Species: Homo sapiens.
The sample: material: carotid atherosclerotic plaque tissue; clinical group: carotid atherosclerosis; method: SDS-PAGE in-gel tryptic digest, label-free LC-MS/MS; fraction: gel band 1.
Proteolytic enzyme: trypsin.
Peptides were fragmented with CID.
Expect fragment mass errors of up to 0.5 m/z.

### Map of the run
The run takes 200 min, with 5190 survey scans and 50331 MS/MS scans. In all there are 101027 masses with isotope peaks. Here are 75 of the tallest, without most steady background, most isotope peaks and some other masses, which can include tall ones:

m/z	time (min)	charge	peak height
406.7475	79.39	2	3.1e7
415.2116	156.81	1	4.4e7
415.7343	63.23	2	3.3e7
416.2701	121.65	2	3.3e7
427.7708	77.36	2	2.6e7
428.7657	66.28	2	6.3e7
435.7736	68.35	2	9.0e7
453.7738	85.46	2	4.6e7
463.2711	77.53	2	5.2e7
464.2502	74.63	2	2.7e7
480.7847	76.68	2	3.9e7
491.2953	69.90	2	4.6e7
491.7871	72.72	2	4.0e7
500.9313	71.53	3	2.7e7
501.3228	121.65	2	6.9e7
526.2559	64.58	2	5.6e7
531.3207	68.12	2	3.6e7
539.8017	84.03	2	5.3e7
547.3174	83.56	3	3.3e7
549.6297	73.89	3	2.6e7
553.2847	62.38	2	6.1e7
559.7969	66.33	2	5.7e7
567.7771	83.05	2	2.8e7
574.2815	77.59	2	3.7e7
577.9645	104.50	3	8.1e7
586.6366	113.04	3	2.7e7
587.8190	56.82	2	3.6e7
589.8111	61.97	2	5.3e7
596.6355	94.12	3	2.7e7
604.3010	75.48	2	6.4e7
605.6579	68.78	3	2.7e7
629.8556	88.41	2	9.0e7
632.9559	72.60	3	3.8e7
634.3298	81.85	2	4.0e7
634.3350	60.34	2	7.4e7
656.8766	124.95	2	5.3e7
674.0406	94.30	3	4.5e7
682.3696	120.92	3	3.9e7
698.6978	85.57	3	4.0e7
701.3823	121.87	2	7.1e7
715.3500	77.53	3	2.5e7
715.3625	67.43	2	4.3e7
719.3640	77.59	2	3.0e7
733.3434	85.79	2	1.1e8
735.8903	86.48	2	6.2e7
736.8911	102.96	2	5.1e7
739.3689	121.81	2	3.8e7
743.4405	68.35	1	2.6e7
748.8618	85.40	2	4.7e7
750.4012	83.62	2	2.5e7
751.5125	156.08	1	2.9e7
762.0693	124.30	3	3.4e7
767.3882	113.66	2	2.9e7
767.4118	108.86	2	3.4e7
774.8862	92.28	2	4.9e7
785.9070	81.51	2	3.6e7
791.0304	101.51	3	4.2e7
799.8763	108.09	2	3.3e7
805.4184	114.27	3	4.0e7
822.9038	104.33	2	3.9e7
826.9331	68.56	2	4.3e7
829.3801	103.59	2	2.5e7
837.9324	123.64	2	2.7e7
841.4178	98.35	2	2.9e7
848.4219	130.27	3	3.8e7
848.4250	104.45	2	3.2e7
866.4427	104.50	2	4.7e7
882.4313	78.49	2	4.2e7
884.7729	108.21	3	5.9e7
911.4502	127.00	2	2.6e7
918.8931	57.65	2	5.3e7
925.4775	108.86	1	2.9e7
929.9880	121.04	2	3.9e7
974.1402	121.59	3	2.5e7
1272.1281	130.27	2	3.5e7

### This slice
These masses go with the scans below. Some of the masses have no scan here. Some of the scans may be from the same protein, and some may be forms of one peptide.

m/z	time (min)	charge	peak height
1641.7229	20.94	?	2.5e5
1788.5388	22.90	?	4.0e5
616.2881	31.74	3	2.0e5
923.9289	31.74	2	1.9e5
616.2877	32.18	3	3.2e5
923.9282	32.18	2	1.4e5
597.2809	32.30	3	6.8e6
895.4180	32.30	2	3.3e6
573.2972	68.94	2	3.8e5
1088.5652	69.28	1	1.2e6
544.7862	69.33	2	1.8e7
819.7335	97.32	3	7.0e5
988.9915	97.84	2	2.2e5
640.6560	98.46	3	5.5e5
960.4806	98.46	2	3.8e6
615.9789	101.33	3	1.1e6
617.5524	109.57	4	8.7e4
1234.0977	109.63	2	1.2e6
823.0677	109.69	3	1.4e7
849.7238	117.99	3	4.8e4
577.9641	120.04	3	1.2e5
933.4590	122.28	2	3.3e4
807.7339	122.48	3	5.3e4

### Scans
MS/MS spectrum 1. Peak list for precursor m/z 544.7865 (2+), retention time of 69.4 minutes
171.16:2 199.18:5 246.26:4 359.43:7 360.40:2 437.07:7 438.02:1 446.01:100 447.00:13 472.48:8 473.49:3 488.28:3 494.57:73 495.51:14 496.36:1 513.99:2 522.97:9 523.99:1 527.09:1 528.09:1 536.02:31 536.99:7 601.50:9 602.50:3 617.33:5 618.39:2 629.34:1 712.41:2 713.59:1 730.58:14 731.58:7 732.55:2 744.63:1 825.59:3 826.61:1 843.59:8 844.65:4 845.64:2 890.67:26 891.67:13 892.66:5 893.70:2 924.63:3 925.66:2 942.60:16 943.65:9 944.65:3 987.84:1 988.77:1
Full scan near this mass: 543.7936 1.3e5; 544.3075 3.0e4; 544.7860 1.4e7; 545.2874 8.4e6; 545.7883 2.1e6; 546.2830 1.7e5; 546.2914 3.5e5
Call: TPC[+57.0215]EEILVK - 0.99
Interpreted peaks: y2 +VK at 246.26 | y3 +L at 359.43 | y4 +I at 472.48 | y5 +E at 601.50 | y6 +E at 730.58 | y7 +C[+57.0215] at 890.67 | y7++ at 446.01 | y8++ +P at 494.57 | b2 +TP at 199.18 | b4 +C[+57.0215]E at 488.28 | b5 +E at 617.33 | b7 +IL at 843.59 | b8 +V at 942.60 | b6-H2O at 712.41 | b7-H2O at 825.59 | b8-H2O at 924.63 | p-H2O++ at 536.02 | y3 isotope at 360.40 | y4 isotope at 473.49 | y5 isotope at 602.50 | b5 isotope at 618.39 | y6 isotope at 731.58 | b7-H2O isotope at 826.61 | b7 isotope at 844.65 | y7 isotope at 891.67 | b8-H2O isotope at 925.66 | b8 isotope at 943.65

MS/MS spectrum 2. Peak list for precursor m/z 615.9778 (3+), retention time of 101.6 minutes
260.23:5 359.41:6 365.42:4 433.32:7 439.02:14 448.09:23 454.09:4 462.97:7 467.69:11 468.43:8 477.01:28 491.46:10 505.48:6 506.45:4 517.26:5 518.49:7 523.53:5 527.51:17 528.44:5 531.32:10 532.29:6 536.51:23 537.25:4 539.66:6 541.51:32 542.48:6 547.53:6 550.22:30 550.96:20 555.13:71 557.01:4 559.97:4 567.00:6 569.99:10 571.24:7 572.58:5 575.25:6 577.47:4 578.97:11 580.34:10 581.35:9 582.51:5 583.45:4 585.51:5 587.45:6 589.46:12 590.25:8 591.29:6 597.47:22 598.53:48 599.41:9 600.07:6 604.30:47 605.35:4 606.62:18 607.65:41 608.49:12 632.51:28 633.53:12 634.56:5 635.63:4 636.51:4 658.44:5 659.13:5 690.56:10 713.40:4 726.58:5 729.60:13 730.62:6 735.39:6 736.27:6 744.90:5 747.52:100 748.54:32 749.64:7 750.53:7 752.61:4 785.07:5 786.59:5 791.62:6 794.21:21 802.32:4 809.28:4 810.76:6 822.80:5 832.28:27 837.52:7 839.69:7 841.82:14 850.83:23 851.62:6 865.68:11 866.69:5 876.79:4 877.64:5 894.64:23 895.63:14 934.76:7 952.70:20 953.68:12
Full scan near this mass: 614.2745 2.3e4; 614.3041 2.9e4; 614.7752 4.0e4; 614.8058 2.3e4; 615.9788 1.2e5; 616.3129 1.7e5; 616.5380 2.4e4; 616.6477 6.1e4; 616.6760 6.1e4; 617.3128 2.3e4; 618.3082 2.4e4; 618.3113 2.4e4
Call: [+57.0215]-ERKEM[+15.9949]FSYLSNQIK - 0.15; or E[+57.0215]RKEM[+15.9949]FSYLSNQIK - 0.10; or ERKE[+57.0215]M[+15.9949]FSYLSNQIK - 0.05; or another sequence or form - 0.70
Positional isomers that this scan does not fully resolve.
Interpreted peaks, assuming the first: y5 at 589.46 | y7 +YL at 865.68 | y8 +S at 952.70 | y8++ at 477.01 | y9++ +F at 550.22 | b5 at 747.52 | b6 +F at 894.64 | b6++ at 448.09 | b7++ +S at 491.46 | b12++ at 794.21 | b13++ +I at 850.83 | b5 isotope at 748.54 | y7 isotope at 866.69 | b6 isotope at 895.63 | y8 isotope at 953.68

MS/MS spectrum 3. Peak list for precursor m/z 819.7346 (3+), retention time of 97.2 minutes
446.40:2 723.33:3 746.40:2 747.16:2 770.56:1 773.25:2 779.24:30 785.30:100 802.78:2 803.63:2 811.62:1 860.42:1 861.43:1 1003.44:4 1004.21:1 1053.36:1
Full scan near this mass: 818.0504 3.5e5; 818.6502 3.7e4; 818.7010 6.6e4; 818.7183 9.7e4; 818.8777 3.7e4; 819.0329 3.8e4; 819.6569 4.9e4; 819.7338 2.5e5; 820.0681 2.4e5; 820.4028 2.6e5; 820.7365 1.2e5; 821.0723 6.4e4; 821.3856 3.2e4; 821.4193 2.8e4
Call: M[+15.9949]TVSTLVLGEGATEAEISM[+57.0215]TSTR - 0.10; or M[+15.9949]TVSTLVLGEGATEAE[+57.0215]ISMTSTR - 0.05; or M[+15.9949]TVSTLVLGE[+57.0215]GATEAEISMTSTR - 0.05; or M[+15.9949]TVSTLVLGEGATE[+57.0215]AEISMTSTR - 0.05; or another sequence or form - 0.75
Positional isomers that this scan does not fully resolve.
Interpreted peaks, assuming the first: y4-H2O at 446.40

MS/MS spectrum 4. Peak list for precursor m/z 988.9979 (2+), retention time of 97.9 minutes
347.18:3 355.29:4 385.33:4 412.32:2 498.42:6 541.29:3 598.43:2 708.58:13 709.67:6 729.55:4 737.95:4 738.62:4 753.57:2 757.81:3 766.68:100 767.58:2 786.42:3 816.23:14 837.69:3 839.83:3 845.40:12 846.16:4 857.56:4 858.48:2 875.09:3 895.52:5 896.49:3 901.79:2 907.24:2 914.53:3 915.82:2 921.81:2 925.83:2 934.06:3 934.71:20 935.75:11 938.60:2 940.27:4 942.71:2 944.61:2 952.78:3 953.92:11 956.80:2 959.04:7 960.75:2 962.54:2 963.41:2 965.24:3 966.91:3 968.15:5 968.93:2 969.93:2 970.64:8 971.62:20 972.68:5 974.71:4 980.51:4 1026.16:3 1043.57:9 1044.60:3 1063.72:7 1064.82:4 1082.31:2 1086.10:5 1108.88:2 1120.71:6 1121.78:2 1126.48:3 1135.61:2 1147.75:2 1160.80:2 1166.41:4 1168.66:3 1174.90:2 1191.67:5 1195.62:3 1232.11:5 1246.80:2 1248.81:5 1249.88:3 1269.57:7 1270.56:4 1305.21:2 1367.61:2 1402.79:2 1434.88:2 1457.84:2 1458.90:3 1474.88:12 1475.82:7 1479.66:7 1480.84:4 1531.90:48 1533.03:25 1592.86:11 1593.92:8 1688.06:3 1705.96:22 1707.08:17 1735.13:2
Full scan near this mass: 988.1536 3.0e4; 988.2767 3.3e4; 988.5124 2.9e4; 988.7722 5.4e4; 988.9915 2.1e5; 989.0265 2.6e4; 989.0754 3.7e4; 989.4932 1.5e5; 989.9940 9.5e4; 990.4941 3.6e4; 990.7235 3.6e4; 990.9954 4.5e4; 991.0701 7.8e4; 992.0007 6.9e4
Call: GEC[+57.0215]VPGE[+57.0215]QEPEPILIPR - 0.65; or GEC[+57.0215]VPGEQE[+57.0215]PEPILIPR - 0.10; or another sequence or form - 0.25
Positional isomers that this scan does not fully resolve.
Interpreted peaks, assuming the first: y3 +IPR at 385.33 | y4 +L at 498.42 | y6 +PI at 708.58 | y7 +E at 837.69 | y8 +P at 934.71 | y9 +E at 1063.72 | y10 +Q at 1191.67 | y13 +PGE[+57.0215] at 1531.90 | y13++ at 766.68 | y14++ +V at 816.23 | b3 +GEC[+57.0215] at 347.18 | b7 at 786.42 | b8 +Q at 914.53 | b9 +E at 1043.57 | b11 +PE at 1269.57 | b13 +PI at 1479.66 | b14 +L at 1592.86 | b15 +I at 1705.96 | y6 isotope at 709.67 | y8 isotope at 935.75 | b9 isotope at 1044.60 | y9 isotope at 1064.82 | b11 isotope at 1270.56 | b13 isotope at 1480.84 | y13 isotope at 1533.03 | b14 isotope at 1593.92 | b15 isotope at 1707.08

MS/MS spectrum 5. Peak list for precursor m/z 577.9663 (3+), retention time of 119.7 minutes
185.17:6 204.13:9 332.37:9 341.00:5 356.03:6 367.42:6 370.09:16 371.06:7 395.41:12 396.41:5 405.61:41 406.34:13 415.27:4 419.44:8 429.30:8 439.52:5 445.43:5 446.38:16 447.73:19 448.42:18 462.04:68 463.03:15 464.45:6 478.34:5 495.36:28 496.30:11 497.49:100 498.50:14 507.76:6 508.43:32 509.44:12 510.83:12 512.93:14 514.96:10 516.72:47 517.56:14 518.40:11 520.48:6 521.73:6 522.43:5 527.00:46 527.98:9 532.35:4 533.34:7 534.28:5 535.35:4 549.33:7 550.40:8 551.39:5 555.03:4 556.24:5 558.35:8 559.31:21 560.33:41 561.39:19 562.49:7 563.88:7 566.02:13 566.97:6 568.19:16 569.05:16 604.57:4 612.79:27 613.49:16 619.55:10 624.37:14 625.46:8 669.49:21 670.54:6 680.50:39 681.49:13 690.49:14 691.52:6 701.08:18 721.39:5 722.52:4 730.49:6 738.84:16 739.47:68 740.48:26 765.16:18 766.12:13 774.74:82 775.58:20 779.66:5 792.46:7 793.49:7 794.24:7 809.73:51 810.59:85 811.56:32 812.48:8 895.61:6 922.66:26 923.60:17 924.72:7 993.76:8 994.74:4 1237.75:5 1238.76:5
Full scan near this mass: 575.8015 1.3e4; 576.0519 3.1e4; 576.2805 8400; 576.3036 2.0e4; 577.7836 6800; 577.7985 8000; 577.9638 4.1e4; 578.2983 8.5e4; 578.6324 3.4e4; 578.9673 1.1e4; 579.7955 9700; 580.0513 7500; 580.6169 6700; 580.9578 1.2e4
Call: no reliable match

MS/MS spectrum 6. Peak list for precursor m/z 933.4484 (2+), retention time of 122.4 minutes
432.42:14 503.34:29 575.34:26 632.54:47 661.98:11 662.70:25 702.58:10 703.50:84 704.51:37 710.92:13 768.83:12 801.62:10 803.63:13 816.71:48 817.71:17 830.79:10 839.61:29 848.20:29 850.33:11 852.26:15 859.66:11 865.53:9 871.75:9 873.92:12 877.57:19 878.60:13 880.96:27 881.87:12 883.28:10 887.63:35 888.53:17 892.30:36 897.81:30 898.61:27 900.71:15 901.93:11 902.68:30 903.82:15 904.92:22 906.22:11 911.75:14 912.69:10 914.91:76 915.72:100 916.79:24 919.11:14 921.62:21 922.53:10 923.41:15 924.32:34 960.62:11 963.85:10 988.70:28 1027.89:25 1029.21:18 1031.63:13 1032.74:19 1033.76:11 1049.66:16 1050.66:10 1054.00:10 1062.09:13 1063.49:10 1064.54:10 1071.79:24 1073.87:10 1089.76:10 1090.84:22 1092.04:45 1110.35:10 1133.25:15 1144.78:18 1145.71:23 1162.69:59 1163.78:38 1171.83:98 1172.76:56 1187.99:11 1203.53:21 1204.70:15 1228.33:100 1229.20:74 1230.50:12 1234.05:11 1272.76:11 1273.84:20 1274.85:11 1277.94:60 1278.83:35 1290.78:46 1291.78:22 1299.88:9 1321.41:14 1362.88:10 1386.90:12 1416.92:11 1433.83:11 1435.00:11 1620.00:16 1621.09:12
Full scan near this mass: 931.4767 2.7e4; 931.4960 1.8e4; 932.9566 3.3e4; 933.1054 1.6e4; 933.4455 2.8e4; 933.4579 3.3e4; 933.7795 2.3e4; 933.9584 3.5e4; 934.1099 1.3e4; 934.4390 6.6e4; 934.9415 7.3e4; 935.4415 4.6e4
Call: AVC[+57.0215]MLSNTTAIAEAWAR picked at isotope +1 - 0.70; or AVC[+57.0215]MLSN[+0.9840]TTAIAEAWAR - 0.15
Interpreted peaks, assuming the first: y3 +WAR at 432.42 | y4 +A at 503.34 | y5 +E at 632.54 | y6 +A at 703.50 | y7 +I at 816.71 | y8 +A at 887.63 | y9 +T at 988.70 | y10 +T at 1089.76 | y12 +SN at 1290.78 | y13++ +L at 702.58 | y15++ +C[+57.0215]M at 848.20 | y16++ +V at 897.81 | b5 at 575.34 | b8 +SNT at 877.57 | b10 +TA at 1049.66 | b11 +I at 1162.69 | b13 +AE at 1362.88 | b14 +A at 1433.83 | b15 +W at 1620.00 | y12-H2O at 1272.76 | b9-H2O at 960.62 | b10-H2O at 1031.63 | b11-H2O at 1144.78 | b11-NH3 at 1145.71 | p-H2O++ at 924.32 | y6 isotope at 704.51 | y7 isotope at 817.71 | b8 isotope at 878.60 | y8 isotope at 888.53 | b10 isotope at 1050.66 | b11 isotope at 1163.78 | y12 isotope at 1291.78 | b14 isotope at 1435.00 | b15 isotope at 1621.09

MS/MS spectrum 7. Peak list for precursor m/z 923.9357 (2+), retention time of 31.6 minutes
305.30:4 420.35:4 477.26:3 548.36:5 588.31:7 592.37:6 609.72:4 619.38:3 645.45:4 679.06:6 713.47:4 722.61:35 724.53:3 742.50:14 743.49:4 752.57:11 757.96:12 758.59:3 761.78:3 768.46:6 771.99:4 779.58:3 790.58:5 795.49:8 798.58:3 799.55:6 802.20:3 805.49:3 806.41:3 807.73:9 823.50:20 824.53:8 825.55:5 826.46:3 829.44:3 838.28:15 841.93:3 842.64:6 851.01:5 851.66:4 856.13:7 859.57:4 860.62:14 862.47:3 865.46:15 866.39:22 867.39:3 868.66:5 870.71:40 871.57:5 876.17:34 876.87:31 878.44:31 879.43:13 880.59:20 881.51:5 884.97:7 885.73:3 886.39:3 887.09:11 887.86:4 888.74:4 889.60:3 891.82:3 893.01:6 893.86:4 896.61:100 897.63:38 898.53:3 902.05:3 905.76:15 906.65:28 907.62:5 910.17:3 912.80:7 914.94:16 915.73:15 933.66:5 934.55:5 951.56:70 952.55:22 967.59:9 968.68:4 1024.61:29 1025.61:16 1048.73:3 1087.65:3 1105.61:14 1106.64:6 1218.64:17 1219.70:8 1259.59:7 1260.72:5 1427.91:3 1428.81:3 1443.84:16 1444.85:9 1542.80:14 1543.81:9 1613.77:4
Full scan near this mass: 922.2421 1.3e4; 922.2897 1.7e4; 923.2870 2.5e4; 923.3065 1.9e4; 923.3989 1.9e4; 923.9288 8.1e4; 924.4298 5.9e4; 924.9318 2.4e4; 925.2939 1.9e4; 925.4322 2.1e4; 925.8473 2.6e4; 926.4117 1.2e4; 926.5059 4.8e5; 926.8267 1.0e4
Call: ATC[+57.0215]APQH[+57.0215]GAPGPGPADASK - 0.90
Interpreted peaks: y4 at 420.35 | y6 +PA at 588.31 | y7 +G at 645.45 | y8 +P at 742.50 | y9 +G at 799.55 | y10 +P at 896.61 | y11 +A at 967.59 | y12 +G at 1024.61 | y13 +H[+57.0215] at 1218.64 | y15 +PQ at 1443.84 | y15++ at 722.61 | y16++ +A at 757.96 | y17++ +C[+57.0215] at 838.28 | b7 at 823.50 | b8 +G at 880.59 | b9 +A at 951.56 | b10 +P at 1048.73 | b11 +G at 1105.61 | b13 +PG at 1259.59 | b15 +PA at 1427.91 | b16 +D at 1542.80 | b17 +A at 1613.77 | b17++ at 807.73 | y8-H2O at 724.53 | b7-H2O at 805.49 | b8-H2O at 862.47 | b11-H2O at 1087.65 | a7 at 795.49 | p-H2O++ at 914.94 | y8 isotope at 743.49 | b7 isotope at 824.53 | b8 isotope at 881.51 | y10 isotope at 897.63 | b9 isotope at 952.55 | y11 isotope at 968.68 | y12 isotope at 1025.61 | b11 isotope at 1106.64 | y13 isotope at 1219.70 | b13 isotope at 1260.72 | b15 isotope at 1428.81 | y15 isotope at 1444.85 | b16 isotope at 1543.81

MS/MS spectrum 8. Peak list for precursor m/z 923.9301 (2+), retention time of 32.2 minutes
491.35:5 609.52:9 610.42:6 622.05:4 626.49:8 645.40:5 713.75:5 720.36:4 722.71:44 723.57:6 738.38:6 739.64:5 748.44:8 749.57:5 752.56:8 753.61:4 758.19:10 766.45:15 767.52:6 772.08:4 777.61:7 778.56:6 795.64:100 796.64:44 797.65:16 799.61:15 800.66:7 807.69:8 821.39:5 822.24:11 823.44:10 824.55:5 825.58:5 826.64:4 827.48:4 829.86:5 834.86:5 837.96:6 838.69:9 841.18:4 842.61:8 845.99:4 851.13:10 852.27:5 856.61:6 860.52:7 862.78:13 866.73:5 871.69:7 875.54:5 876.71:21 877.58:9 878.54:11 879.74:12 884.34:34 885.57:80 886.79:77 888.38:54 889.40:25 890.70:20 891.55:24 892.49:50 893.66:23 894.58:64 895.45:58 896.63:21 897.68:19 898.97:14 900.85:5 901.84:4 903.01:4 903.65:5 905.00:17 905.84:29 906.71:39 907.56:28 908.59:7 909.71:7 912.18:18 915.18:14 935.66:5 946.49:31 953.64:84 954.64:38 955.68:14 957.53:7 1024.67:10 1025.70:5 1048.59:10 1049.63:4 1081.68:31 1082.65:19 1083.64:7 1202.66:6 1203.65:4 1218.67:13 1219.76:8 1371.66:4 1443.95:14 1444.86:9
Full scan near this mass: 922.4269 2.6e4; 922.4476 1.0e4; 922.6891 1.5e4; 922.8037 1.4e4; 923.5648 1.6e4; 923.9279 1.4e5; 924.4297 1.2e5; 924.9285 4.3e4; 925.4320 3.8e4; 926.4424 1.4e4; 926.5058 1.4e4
Same precursor as scan 7. A modification may sit on another residue here, which would move the fragments between the two sites. Shared peaks include scan 7's y13, y15, y15++ and y16++.
Call: ATC[+57.0215]APQHGAPGPGPAD[+57.0215]ASK - 0.65; or another sequence or form - 0.35
Interpreted peaks: y6 at 645.40 | y8 +PG at 799.61 | y9 +G at 856.61 | y10 +P at 953.64 | y11 +A at 1024.67 | y12 +G at 1081.68 | y13 +H at 1218.67 | y15 +PQ at 1443.95 | y15++ at 722.71 | y16++ +A at 758.19 | y18++ +TC[+57.0215] at 888.38 | b7 at 766.45 | b9 +GA at 894.58 | b11 +PG at 1048.59 | b13 +PG at 1202.66 | b18++ at 851.13 | y10-H2O at 935.66 | b7-H2O at 748.44 | a7 at 738.38 | p-H2O++ at 915.18 | b7 isotope at 767.52 | y8 isotope at 800.66 | y10 isotope at 954.64 | y11 isotope at 1025.70 | b11 isotope at 1049.63 | y12 isotope at 1082.65 | b13 isotope at 1203.65 | y13 isotope at 1219.76 | y15 isotope at 1444.86

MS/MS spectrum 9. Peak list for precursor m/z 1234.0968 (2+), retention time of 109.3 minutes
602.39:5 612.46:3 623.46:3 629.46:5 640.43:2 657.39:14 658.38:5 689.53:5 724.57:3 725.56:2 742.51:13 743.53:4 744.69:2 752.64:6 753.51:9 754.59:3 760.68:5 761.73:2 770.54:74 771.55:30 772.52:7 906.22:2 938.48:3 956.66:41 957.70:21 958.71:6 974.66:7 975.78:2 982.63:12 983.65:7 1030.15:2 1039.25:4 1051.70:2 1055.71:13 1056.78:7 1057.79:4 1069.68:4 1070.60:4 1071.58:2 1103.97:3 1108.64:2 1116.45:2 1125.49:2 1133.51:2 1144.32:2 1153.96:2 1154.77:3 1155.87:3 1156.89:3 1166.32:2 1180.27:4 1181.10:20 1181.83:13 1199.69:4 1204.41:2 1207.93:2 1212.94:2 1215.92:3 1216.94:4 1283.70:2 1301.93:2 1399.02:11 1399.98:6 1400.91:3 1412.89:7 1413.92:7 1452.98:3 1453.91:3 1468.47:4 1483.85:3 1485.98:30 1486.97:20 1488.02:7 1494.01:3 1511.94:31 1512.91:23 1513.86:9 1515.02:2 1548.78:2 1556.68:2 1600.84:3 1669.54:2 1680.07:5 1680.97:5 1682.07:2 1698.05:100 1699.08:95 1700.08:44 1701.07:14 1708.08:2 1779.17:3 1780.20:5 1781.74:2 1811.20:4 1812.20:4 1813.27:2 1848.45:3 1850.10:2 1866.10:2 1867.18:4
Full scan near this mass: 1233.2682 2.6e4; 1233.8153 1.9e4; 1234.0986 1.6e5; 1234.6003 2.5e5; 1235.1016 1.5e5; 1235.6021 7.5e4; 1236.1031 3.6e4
Call: FNEEHIPDSPFVVPVASPSGDAR - 0.99
Interpreted peaks: y6 at 602.39 | y7 +S at 689.53 | y8 +A at 760.68 | y10 +PV at 956.66 | y11 +V at 1055.71 | y12 +V at 1154.77 | y13 +F at 1301.93 | y14 +P at 1399.02 | y15 +S at 1485.98 | y17 +PD at 1698.05 | y18 +I at 1811.20 | y18++ at 906.22 | y19++ +H at 974.66 | y20++ +E at 1039.25 | b5 at 657.39 | b6 +I at 770.54 | b8 +PD at 982.63 | b9 +S at 1069.68 | b12 +PFV at 1412.89 | b13 +V at 1511.94 | b15 +PV at 1708.08 | b16 +A at 1779.17 | b17 +S at 1866.10 | b5-NH3 at 640.43 | b6-H2O at 752.64 | b6-NH3 at 753.51 | a5 at 629.46 | a6 or y8-H2O at 742.51 | b5 isotope at 658.38 | b6-NH3 isotope at 754.59 | y8 isotope at 761.73 | b6 isotope at 771.55 | y10 isotope at 957.70 | b8 isotope at 983.65 | y11 isotope at 1056.78 | y14 isotope at 1399.98 | b12 isotope at 1413.92 | y15 isotope at 1486.97 | b13 isotope at 1512.91 | y17 isotope at 1699.08 | y18 isotope at 1812.20

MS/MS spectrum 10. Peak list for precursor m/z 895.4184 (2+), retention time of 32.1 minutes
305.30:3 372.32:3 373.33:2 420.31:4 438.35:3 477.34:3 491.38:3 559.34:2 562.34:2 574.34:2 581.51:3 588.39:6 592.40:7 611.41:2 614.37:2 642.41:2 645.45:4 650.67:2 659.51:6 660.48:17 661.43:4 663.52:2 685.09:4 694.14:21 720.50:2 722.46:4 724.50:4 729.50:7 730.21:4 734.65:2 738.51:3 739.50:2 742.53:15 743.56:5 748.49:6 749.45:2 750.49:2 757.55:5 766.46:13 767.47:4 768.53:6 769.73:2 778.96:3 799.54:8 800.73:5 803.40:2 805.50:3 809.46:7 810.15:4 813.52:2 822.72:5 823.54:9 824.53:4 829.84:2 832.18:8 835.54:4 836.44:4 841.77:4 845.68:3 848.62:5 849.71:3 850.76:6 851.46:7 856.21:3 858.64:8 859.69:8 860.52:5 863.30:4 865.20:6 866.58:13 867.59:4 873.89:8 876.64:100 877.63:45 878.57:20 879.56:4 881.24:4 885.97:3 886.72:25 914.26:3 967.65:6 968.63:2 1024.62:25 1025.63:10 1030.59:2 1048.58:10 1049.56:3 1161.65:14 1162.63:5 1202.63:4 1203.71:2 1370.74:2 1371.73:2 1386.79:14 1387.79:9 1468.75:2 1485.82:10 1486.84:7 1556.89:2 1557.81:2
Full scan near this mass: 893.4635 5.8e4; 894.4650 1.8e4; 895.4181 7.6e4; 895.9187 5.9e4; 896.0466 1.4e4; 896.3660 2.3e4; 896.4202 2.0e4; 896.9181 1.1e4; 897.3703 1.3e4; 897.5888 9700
Compared with scan 7, the neutral mass is about 57.03 Da lighter. Recurring here: that scan's y4, y6, y7, y8, y9, y11 and y12. Shifted by that mass: that scan's b7 to 766.46, b8 to 823.54, b11 to 1048.58, b13 to 1202.63, b15 to 1370.74.
Call: ATC[+57.0215]APQHGAPGPGPADASK - 0.99
Interpreted peaks: y4 at 420.31 | y5 +A at 491.38 | y6 +P at 588.39 | y7 +G at 645.45 | y8 +P at 742.53 | y9 +G at 799.54 | y11 +AP at 967.65 | y12 +G at 1024.62 | y13 +H at 1161.65 | y15 +PQ at 1386.79 | y15++ at 694.14 | y16++ +A at 729.50 | y17++ +C[+57.0215] at 809.46 | b7 at 766.46 | b8 +G at 823.54 | b11 +APG at 1048.58 | b13 +PG at 1202.63 | b15 +PA at 1370.74 | b16 +D at 1485.82 | b17 +A at 1556.89 | y8-H2O at 724.50 | b6-H2O at 611.41 | b7-H2O at 748.49 | b8-H2O at 805.50 | b9-H2O at 876.64 | b11-H2O at 1030.59 | b16-NH3 at 1468.75 | a7 at 738.51 | a9 at 866.58 | p-H2O++ at 886.72 | y8 isotope at 743.56 | b7 isotope at 767.47 | y9 isotope at 800.73 | b8 isotope at 824.53 | b9-H2O isotope at 877.63 | y11 isotope at 968.63 | y12 isotope at 1025.63 | b11 isotope at 1049.56 | y13 isotope at 1162.63 | b13 isotope at 1203.71 | b15 isotope at 1371.73 | y15 isotope at 1387.79 | b16 isotope at 1486.84 | b17 isotope at 1557.81

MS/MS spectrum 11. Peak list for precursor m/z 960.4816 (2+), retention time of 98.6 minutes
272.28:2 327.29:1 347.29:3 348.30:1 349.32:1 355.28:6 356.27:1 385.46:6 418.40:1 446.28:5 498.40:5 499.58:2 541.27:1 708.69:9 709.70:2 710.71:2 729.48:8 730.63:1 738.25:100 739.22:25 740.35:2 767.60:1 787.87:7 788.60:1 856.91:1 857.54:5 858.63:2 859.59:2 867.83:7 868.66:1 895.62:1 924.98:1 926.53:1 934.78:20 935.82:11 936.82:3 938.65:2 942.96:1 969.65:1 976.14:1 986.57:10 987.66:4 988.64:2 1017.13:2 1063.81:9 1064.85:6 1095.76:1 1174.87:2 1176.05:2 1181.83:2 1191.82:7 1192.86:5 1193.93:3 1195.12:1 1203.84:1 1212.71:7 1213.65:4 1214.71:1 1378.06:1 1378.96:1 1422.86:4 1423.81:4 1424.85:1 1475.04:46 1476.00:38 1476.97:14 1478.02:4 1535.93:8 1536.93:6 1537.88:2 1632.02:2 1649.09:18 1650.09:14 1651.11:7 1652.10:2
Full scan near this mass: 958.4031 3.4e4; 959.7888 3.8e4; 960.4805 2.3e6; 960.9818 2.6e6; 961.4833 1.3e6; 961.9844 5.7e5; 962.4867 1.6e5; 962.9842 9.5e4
Call: GEC[+57.0215]VPGEQEPEPILIPR - 0.99
Interpreted peaks: y2 +PR at 272.28 | y3 +I at 385.46 | y4 +L at 498.40 | y6 +PI at 708.69 | y8 +PE at 934.78 | y9 +E at 1063.81 | y10 +Q at 1191.82 | y13 +PGE at 1475.04 | y13++ at 738.25 | y14++ +V at 787.87 | y15++ +C[+57.0215] at 867.83 | b3 +GEC[+57.0215] at 347.29 | b4 +V at 446.28 | b7 +PGE at 729.48 | b8 +Q at 857.54 | b9 +E at 986.57 | b11 +PE at 1212.71 | b13 +PI at 1422.86 | b14 +L at 1535.93 | b15 +I at 1649.09 | b15-NH3 at 1632.02 | y4 isotope at 499.58 | y6 isotope at 709.70 | b7 isotope at 730.63 | b8 isotope at 858.63 | y8 isotope at 935.82 | b9 isotope at 987.66 | y9 isotope at 1064.85 | y10 isotope at 1192.86 | b11 isotope at 1213.65 | b13 isotope at 1423.81 | y13 isotope at 1476.00 | b14 isotope at 1536.93 | b15 isotope at 1650.09

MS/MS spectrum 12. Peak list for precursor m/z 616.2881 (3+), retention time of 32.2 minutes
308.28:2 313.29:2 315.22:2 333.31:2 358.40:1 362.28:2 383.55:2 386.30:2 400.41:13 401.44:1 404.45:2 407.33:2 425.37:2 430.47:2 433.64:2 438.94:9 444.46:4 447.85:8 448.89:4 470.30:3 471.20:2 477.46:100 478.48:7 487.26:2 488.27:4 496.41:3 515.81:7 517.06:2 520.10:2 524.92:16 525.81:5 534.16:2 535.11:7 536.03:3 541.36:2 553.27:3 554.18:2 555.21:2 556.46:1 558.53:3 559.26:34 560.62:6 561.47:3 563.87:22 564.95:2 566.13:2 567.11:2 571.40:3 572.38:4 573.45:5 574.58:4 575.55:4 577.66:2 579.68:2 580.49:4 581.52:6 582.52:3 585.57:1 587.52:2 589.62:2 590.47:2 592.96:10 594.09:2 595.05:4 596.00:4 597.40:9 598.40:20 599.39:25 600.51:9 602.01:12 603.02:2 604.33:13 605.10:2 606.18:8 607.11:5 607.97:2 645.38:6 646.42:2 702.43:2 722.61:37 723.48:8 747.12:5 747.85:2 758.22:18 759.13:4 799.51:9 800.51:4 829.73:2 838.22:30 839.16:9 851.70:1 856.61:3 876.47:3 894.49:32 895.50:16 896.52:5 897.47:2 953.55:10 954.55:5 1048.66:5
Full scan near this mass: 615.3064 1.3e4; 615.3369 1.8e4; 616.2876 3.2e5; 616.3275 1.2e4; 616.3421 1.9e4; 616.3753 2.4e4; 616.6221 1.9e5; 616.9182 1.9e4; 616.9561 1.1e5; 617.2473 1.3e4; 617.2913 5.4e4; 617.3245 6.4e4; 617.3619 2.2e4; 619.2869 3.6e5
Call: ATC[+57.0215]APQHGAPGPGPAD[+57.0215]ASK - 0.35; or another sequence or form - 0.65
Interpreted peaks: y6 at 645.38 | y7 +G at 702.43 | y8 +P at 799.51 | y8++ at 400.41 | y9 +G at 856.61 | y10 +P at 953.55 | y12++ +GA at 541.36 | y15++ +PQH at 722.61 | y16++ +A at 758.22 | y17++ +C[+57.0215] at 838.22 | y17+++ at 559.26 | b9 at 894.49 | b11 +PG at 1048.66 | b11++ at 524.92 | b13++ +PG at 602.01 | b9-H2O++ at 438.94 | y4 or y10++ at 477.46 | b13-H2O++ or y18+++ at 592.96 | y6 isotope at 646.42 | y8 isotope at 800.51 | b9 isotope at 895.50 | y10 isotope at 954.55

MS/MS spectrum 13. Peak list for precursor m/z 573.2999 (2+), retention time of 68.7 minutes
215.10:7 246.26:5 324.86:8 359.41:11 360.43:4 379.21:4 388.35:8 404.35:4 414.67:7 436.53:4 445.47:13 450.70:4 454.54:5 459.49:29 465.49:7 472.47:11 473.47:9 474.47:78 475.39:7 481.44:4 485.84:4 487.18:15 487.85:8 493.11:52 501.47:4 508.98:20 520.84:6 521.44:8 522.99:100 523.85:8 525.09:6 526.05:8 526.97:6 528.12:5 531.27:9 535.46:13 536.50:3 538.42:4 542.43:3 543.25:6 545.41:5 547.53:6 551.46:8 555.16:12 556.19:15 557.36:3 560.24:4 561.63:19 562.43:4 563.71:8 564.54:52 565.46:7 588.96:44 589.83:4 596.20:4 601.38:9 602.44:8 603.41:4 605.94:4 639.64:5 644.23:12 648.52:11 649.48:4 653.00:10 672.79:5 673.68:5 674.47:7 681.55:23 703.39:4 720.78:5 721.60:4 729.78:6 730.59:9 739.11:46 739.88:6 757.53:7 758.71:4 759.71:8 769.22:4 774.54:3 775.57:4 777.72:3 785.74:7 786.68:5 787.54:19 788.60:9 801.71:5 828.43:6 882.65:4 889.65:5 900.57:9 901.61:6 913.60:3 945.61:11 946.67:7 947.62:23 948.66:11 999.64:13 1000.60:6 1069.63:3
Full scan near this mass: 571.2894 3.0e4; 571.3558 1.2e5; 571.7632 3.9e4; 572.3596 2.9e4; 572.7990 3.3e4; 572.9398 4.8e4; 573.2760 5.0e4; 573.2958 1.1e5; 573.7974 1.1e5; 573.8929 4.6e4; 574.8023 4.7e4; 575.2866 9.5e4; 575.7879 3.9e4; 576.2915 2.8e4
Against scan 1, the neutral mass is about 57.03 Da heavier. Shared peaks include scan 1's y2, y3, y4 and y5. Moved by the same mass: that scan's b4 to 545.41, b5 to 674.47, b7 to 900.57, b8 to 999.64, y6 to 787.54.
Call: TPC[+57.0215]E[+57.0215]EILVK - 0.75; or another sequence or form - 0.25
Interpreted peaks: y2 +VK at 246.26 | y3 +L at 359.41 | y4 +I at 472.47 | y5 +E at 601.38 | y6 +E[+57.0215] at 787.54 | y7 +C[+57.0215] at 947.62 | y7++ at 474.47 | y8++ +P at 522.99 | b4 at 545.41 | b5 +E at 674.47 | b7 +IL at 900.57 | b8 +V at 999.64 | p-H2O++ at 564.54 | y6 isotope at 788.60 | b7 isotope at 901.61 | y7 isotope at 948.66 | b8 isotope at 1000.60

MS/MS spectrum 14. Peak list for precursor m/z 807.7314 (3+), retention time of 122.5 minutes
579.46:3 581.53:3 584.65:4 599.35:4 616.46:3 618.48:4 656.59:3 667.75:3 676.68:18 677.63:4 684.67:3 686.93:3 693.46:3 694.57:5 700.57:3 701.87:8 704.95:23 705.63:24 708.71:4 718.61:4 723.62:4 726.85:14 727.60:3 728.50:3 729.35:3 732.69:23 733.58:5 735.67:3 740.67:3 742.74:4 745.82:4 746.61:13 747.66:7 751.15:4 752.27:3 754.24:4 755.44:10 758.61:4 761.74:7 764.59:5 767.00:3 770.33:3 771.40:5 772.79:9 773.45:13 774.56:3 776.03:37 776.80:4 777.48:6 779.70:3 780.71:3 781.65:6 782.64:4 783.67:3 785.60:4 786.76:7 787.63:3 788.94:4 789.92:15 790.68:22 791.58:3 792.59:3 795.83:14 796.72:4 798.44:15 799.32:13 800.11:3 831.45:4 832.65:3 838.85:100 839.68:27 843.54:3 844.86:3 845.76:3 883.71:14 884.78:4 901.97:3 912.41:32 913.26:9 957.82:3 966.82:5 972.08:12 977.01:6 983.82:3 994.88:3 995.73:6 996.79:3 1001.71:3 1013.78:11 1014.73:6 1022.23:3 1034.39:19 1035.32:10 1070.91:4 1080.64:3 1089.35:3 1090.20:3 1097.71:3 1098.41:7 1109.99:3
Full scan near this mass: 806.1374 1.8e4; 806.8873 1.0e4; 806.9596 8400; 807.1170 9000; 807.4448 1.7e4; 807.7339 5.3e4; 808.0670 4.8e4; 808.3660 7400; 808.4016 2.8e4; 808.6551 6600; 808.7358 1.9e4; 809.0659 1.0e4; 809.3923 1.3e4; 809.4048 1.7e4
Call: no peptide assigned

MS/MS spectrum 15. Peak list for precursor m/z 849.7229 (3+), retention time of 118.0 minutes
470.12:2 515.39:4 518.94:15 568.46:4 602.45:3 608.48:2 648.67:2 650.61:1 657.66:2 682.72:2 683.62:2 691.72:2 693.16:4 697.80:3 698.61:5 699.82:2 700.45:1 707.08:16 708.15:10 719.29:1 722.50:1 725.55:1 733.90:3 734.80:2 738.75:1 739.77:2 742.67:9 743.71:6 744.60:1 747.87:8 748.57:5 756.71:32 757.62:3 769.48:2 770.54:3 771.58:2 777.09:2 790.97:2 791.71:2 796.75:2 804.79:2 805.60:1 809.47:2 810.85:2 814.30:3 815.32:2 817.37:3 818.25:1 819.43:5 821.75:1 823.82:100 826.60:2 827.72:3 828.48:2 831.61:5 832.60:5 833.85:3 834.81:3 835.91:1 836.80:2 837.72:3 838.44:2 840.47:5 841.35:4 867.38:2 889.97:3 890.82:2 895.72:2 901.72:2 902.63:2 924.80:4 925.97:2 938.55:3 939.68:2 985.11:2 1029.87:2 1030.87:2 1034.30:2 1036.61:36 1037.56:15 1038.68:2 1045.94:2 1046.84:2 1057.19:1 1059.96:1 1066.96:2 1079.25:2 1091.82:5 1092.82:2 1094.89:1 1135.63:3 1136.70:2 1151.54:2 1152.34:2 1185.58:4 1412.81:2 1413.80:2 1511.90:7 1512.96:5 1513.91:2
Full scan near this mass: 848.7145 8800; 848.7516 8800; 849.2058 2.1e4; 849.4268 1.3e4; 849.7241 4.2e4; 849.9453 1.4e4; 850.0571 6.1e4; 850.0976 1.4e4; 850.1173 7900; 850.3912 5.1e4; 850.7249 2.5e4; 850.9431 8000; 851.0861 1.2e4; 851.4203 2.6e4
Compared with scan 9, this peptide measures about 79.97 Da heavier. Recurring here: scan 9's b6, b13 and y6. Shifted by that mass, divided by the ion's charge: that scan's y7 to 769.48, y10 to 1036.61, y11 to 1135.63, y20++ to 1079.25.
Call: FNEEHIPDSPFVVPVAS[+79.9663]PSGDAR - 0.95
Interpreted peaks: y6 at 602.45 | y7 +S[+79.9663] at 769.48 | y10 +PVA at 1036.61 | y10++ at 518.94 | y11 +V at 1135.63 | y11++ at 568.46 | y20++ at 1079.25 | b6 at 770.54 | b7 +P at 867.38 | b12++ at 707.08 | b13 +V at 1511.90 | b13++ at 756.71 | y10-H3PO4 at 938.55 | b17-H3PO4++ at 924.80 | y8-H3PO4 or a6 at 742.67 | b6 isotope at 771.58 | y10 isotope at 1037.56 | b13 isotope at 1512.96

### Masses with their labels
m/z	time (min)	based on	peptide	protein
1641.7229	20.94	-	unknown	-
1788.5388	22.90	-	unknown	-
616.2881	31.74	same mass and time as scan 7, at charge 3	ATC[+57.0215]APQH[+57.0215]GAPGPGPADASK	FLNA
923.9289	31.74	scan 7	ATC[+57.0215]APQH[+57.0215]GAPGPGPADASK	FLNA
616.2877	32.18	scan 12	ATC[+57.0215]APQHGAPGPGPAD[+57.0215]ASK (only a guess)	FLNA, if the peptide is right
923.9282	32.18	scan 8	ATC[+57.0215]APQHGAPGPGPAD[+57.0215]ASK (uncertain)	FLNA, if the peptide is right
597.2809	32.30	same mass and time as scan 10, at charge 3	ATC[+57.0215]APQHGAPGPGPADASK	FLNA
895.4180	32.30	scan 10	ATC[+57.0215]APQHGAPGPGPADASK	FLNA
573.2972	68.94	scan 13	TPC[+57.0215]E[+57.0215]EILVK (uncertain)	FLNA, if the peptide is right
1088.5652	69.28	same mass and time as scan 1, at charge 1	TPC[+57.0215]EEILVK	FLNA
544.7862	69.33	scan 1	TPC[+57.0215]EEILVK	FLNA
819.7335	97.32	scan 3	M[+15.9949]TVSTLVLGEGATEAEISM[+57.0215]TSTR (only a guess)	AMBP, if the peptide is right
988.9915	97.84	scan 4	GEC[+57.0215]VPGE[+57.0215]QEPEPILIPR (uncertain)	AMBP, if the peptide is right
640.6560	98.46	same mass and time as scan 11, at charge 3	GEC[+57.0215]VPGEQEPEPILIPR	AMBP
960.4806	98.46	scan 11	GEC[+57.0215]VPGEQEPEPILIPR	AMBP
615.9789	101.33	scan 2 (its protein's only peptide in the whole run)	[+57.0215]-ERKEM[+15.9949]FSYLSNQIK (only a guess)	SEPSECS, if the peptide is right (rests on one peptide)
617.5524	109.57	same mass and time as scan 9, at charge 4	FNEEHIPDSPFVVPVASPSGDAR	FLNA
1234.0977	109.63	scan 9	FNEEHIPDSPFVVPVASPSGDAR	FLNA
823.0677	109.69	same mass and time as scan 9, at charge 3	FNEEHIPDSPFVVPVASPSGDAR	FLNA
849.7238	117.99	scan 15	FNEEHIPDSPFVVPVAS[+79.9663]PSGDAR	FLNA
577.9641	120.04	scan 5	unknown	-
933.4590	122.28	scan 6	AVC[+57.0215]MLSNTTAIAEAWAR picked at isotope +1 (modification uncertain)	TUBA1B (or a close relative)
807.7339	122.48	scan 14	unknown	-

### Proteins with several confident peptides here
- Scans 1, 7, 9, 10 and 15: 3 peptides of Filamin-A (FLNA, P21333). These scans cover residues 2311-2333, 2541-2559 and 2599-2607 of its 2647 residues. Scans 8, 12 and 13 may belong here too.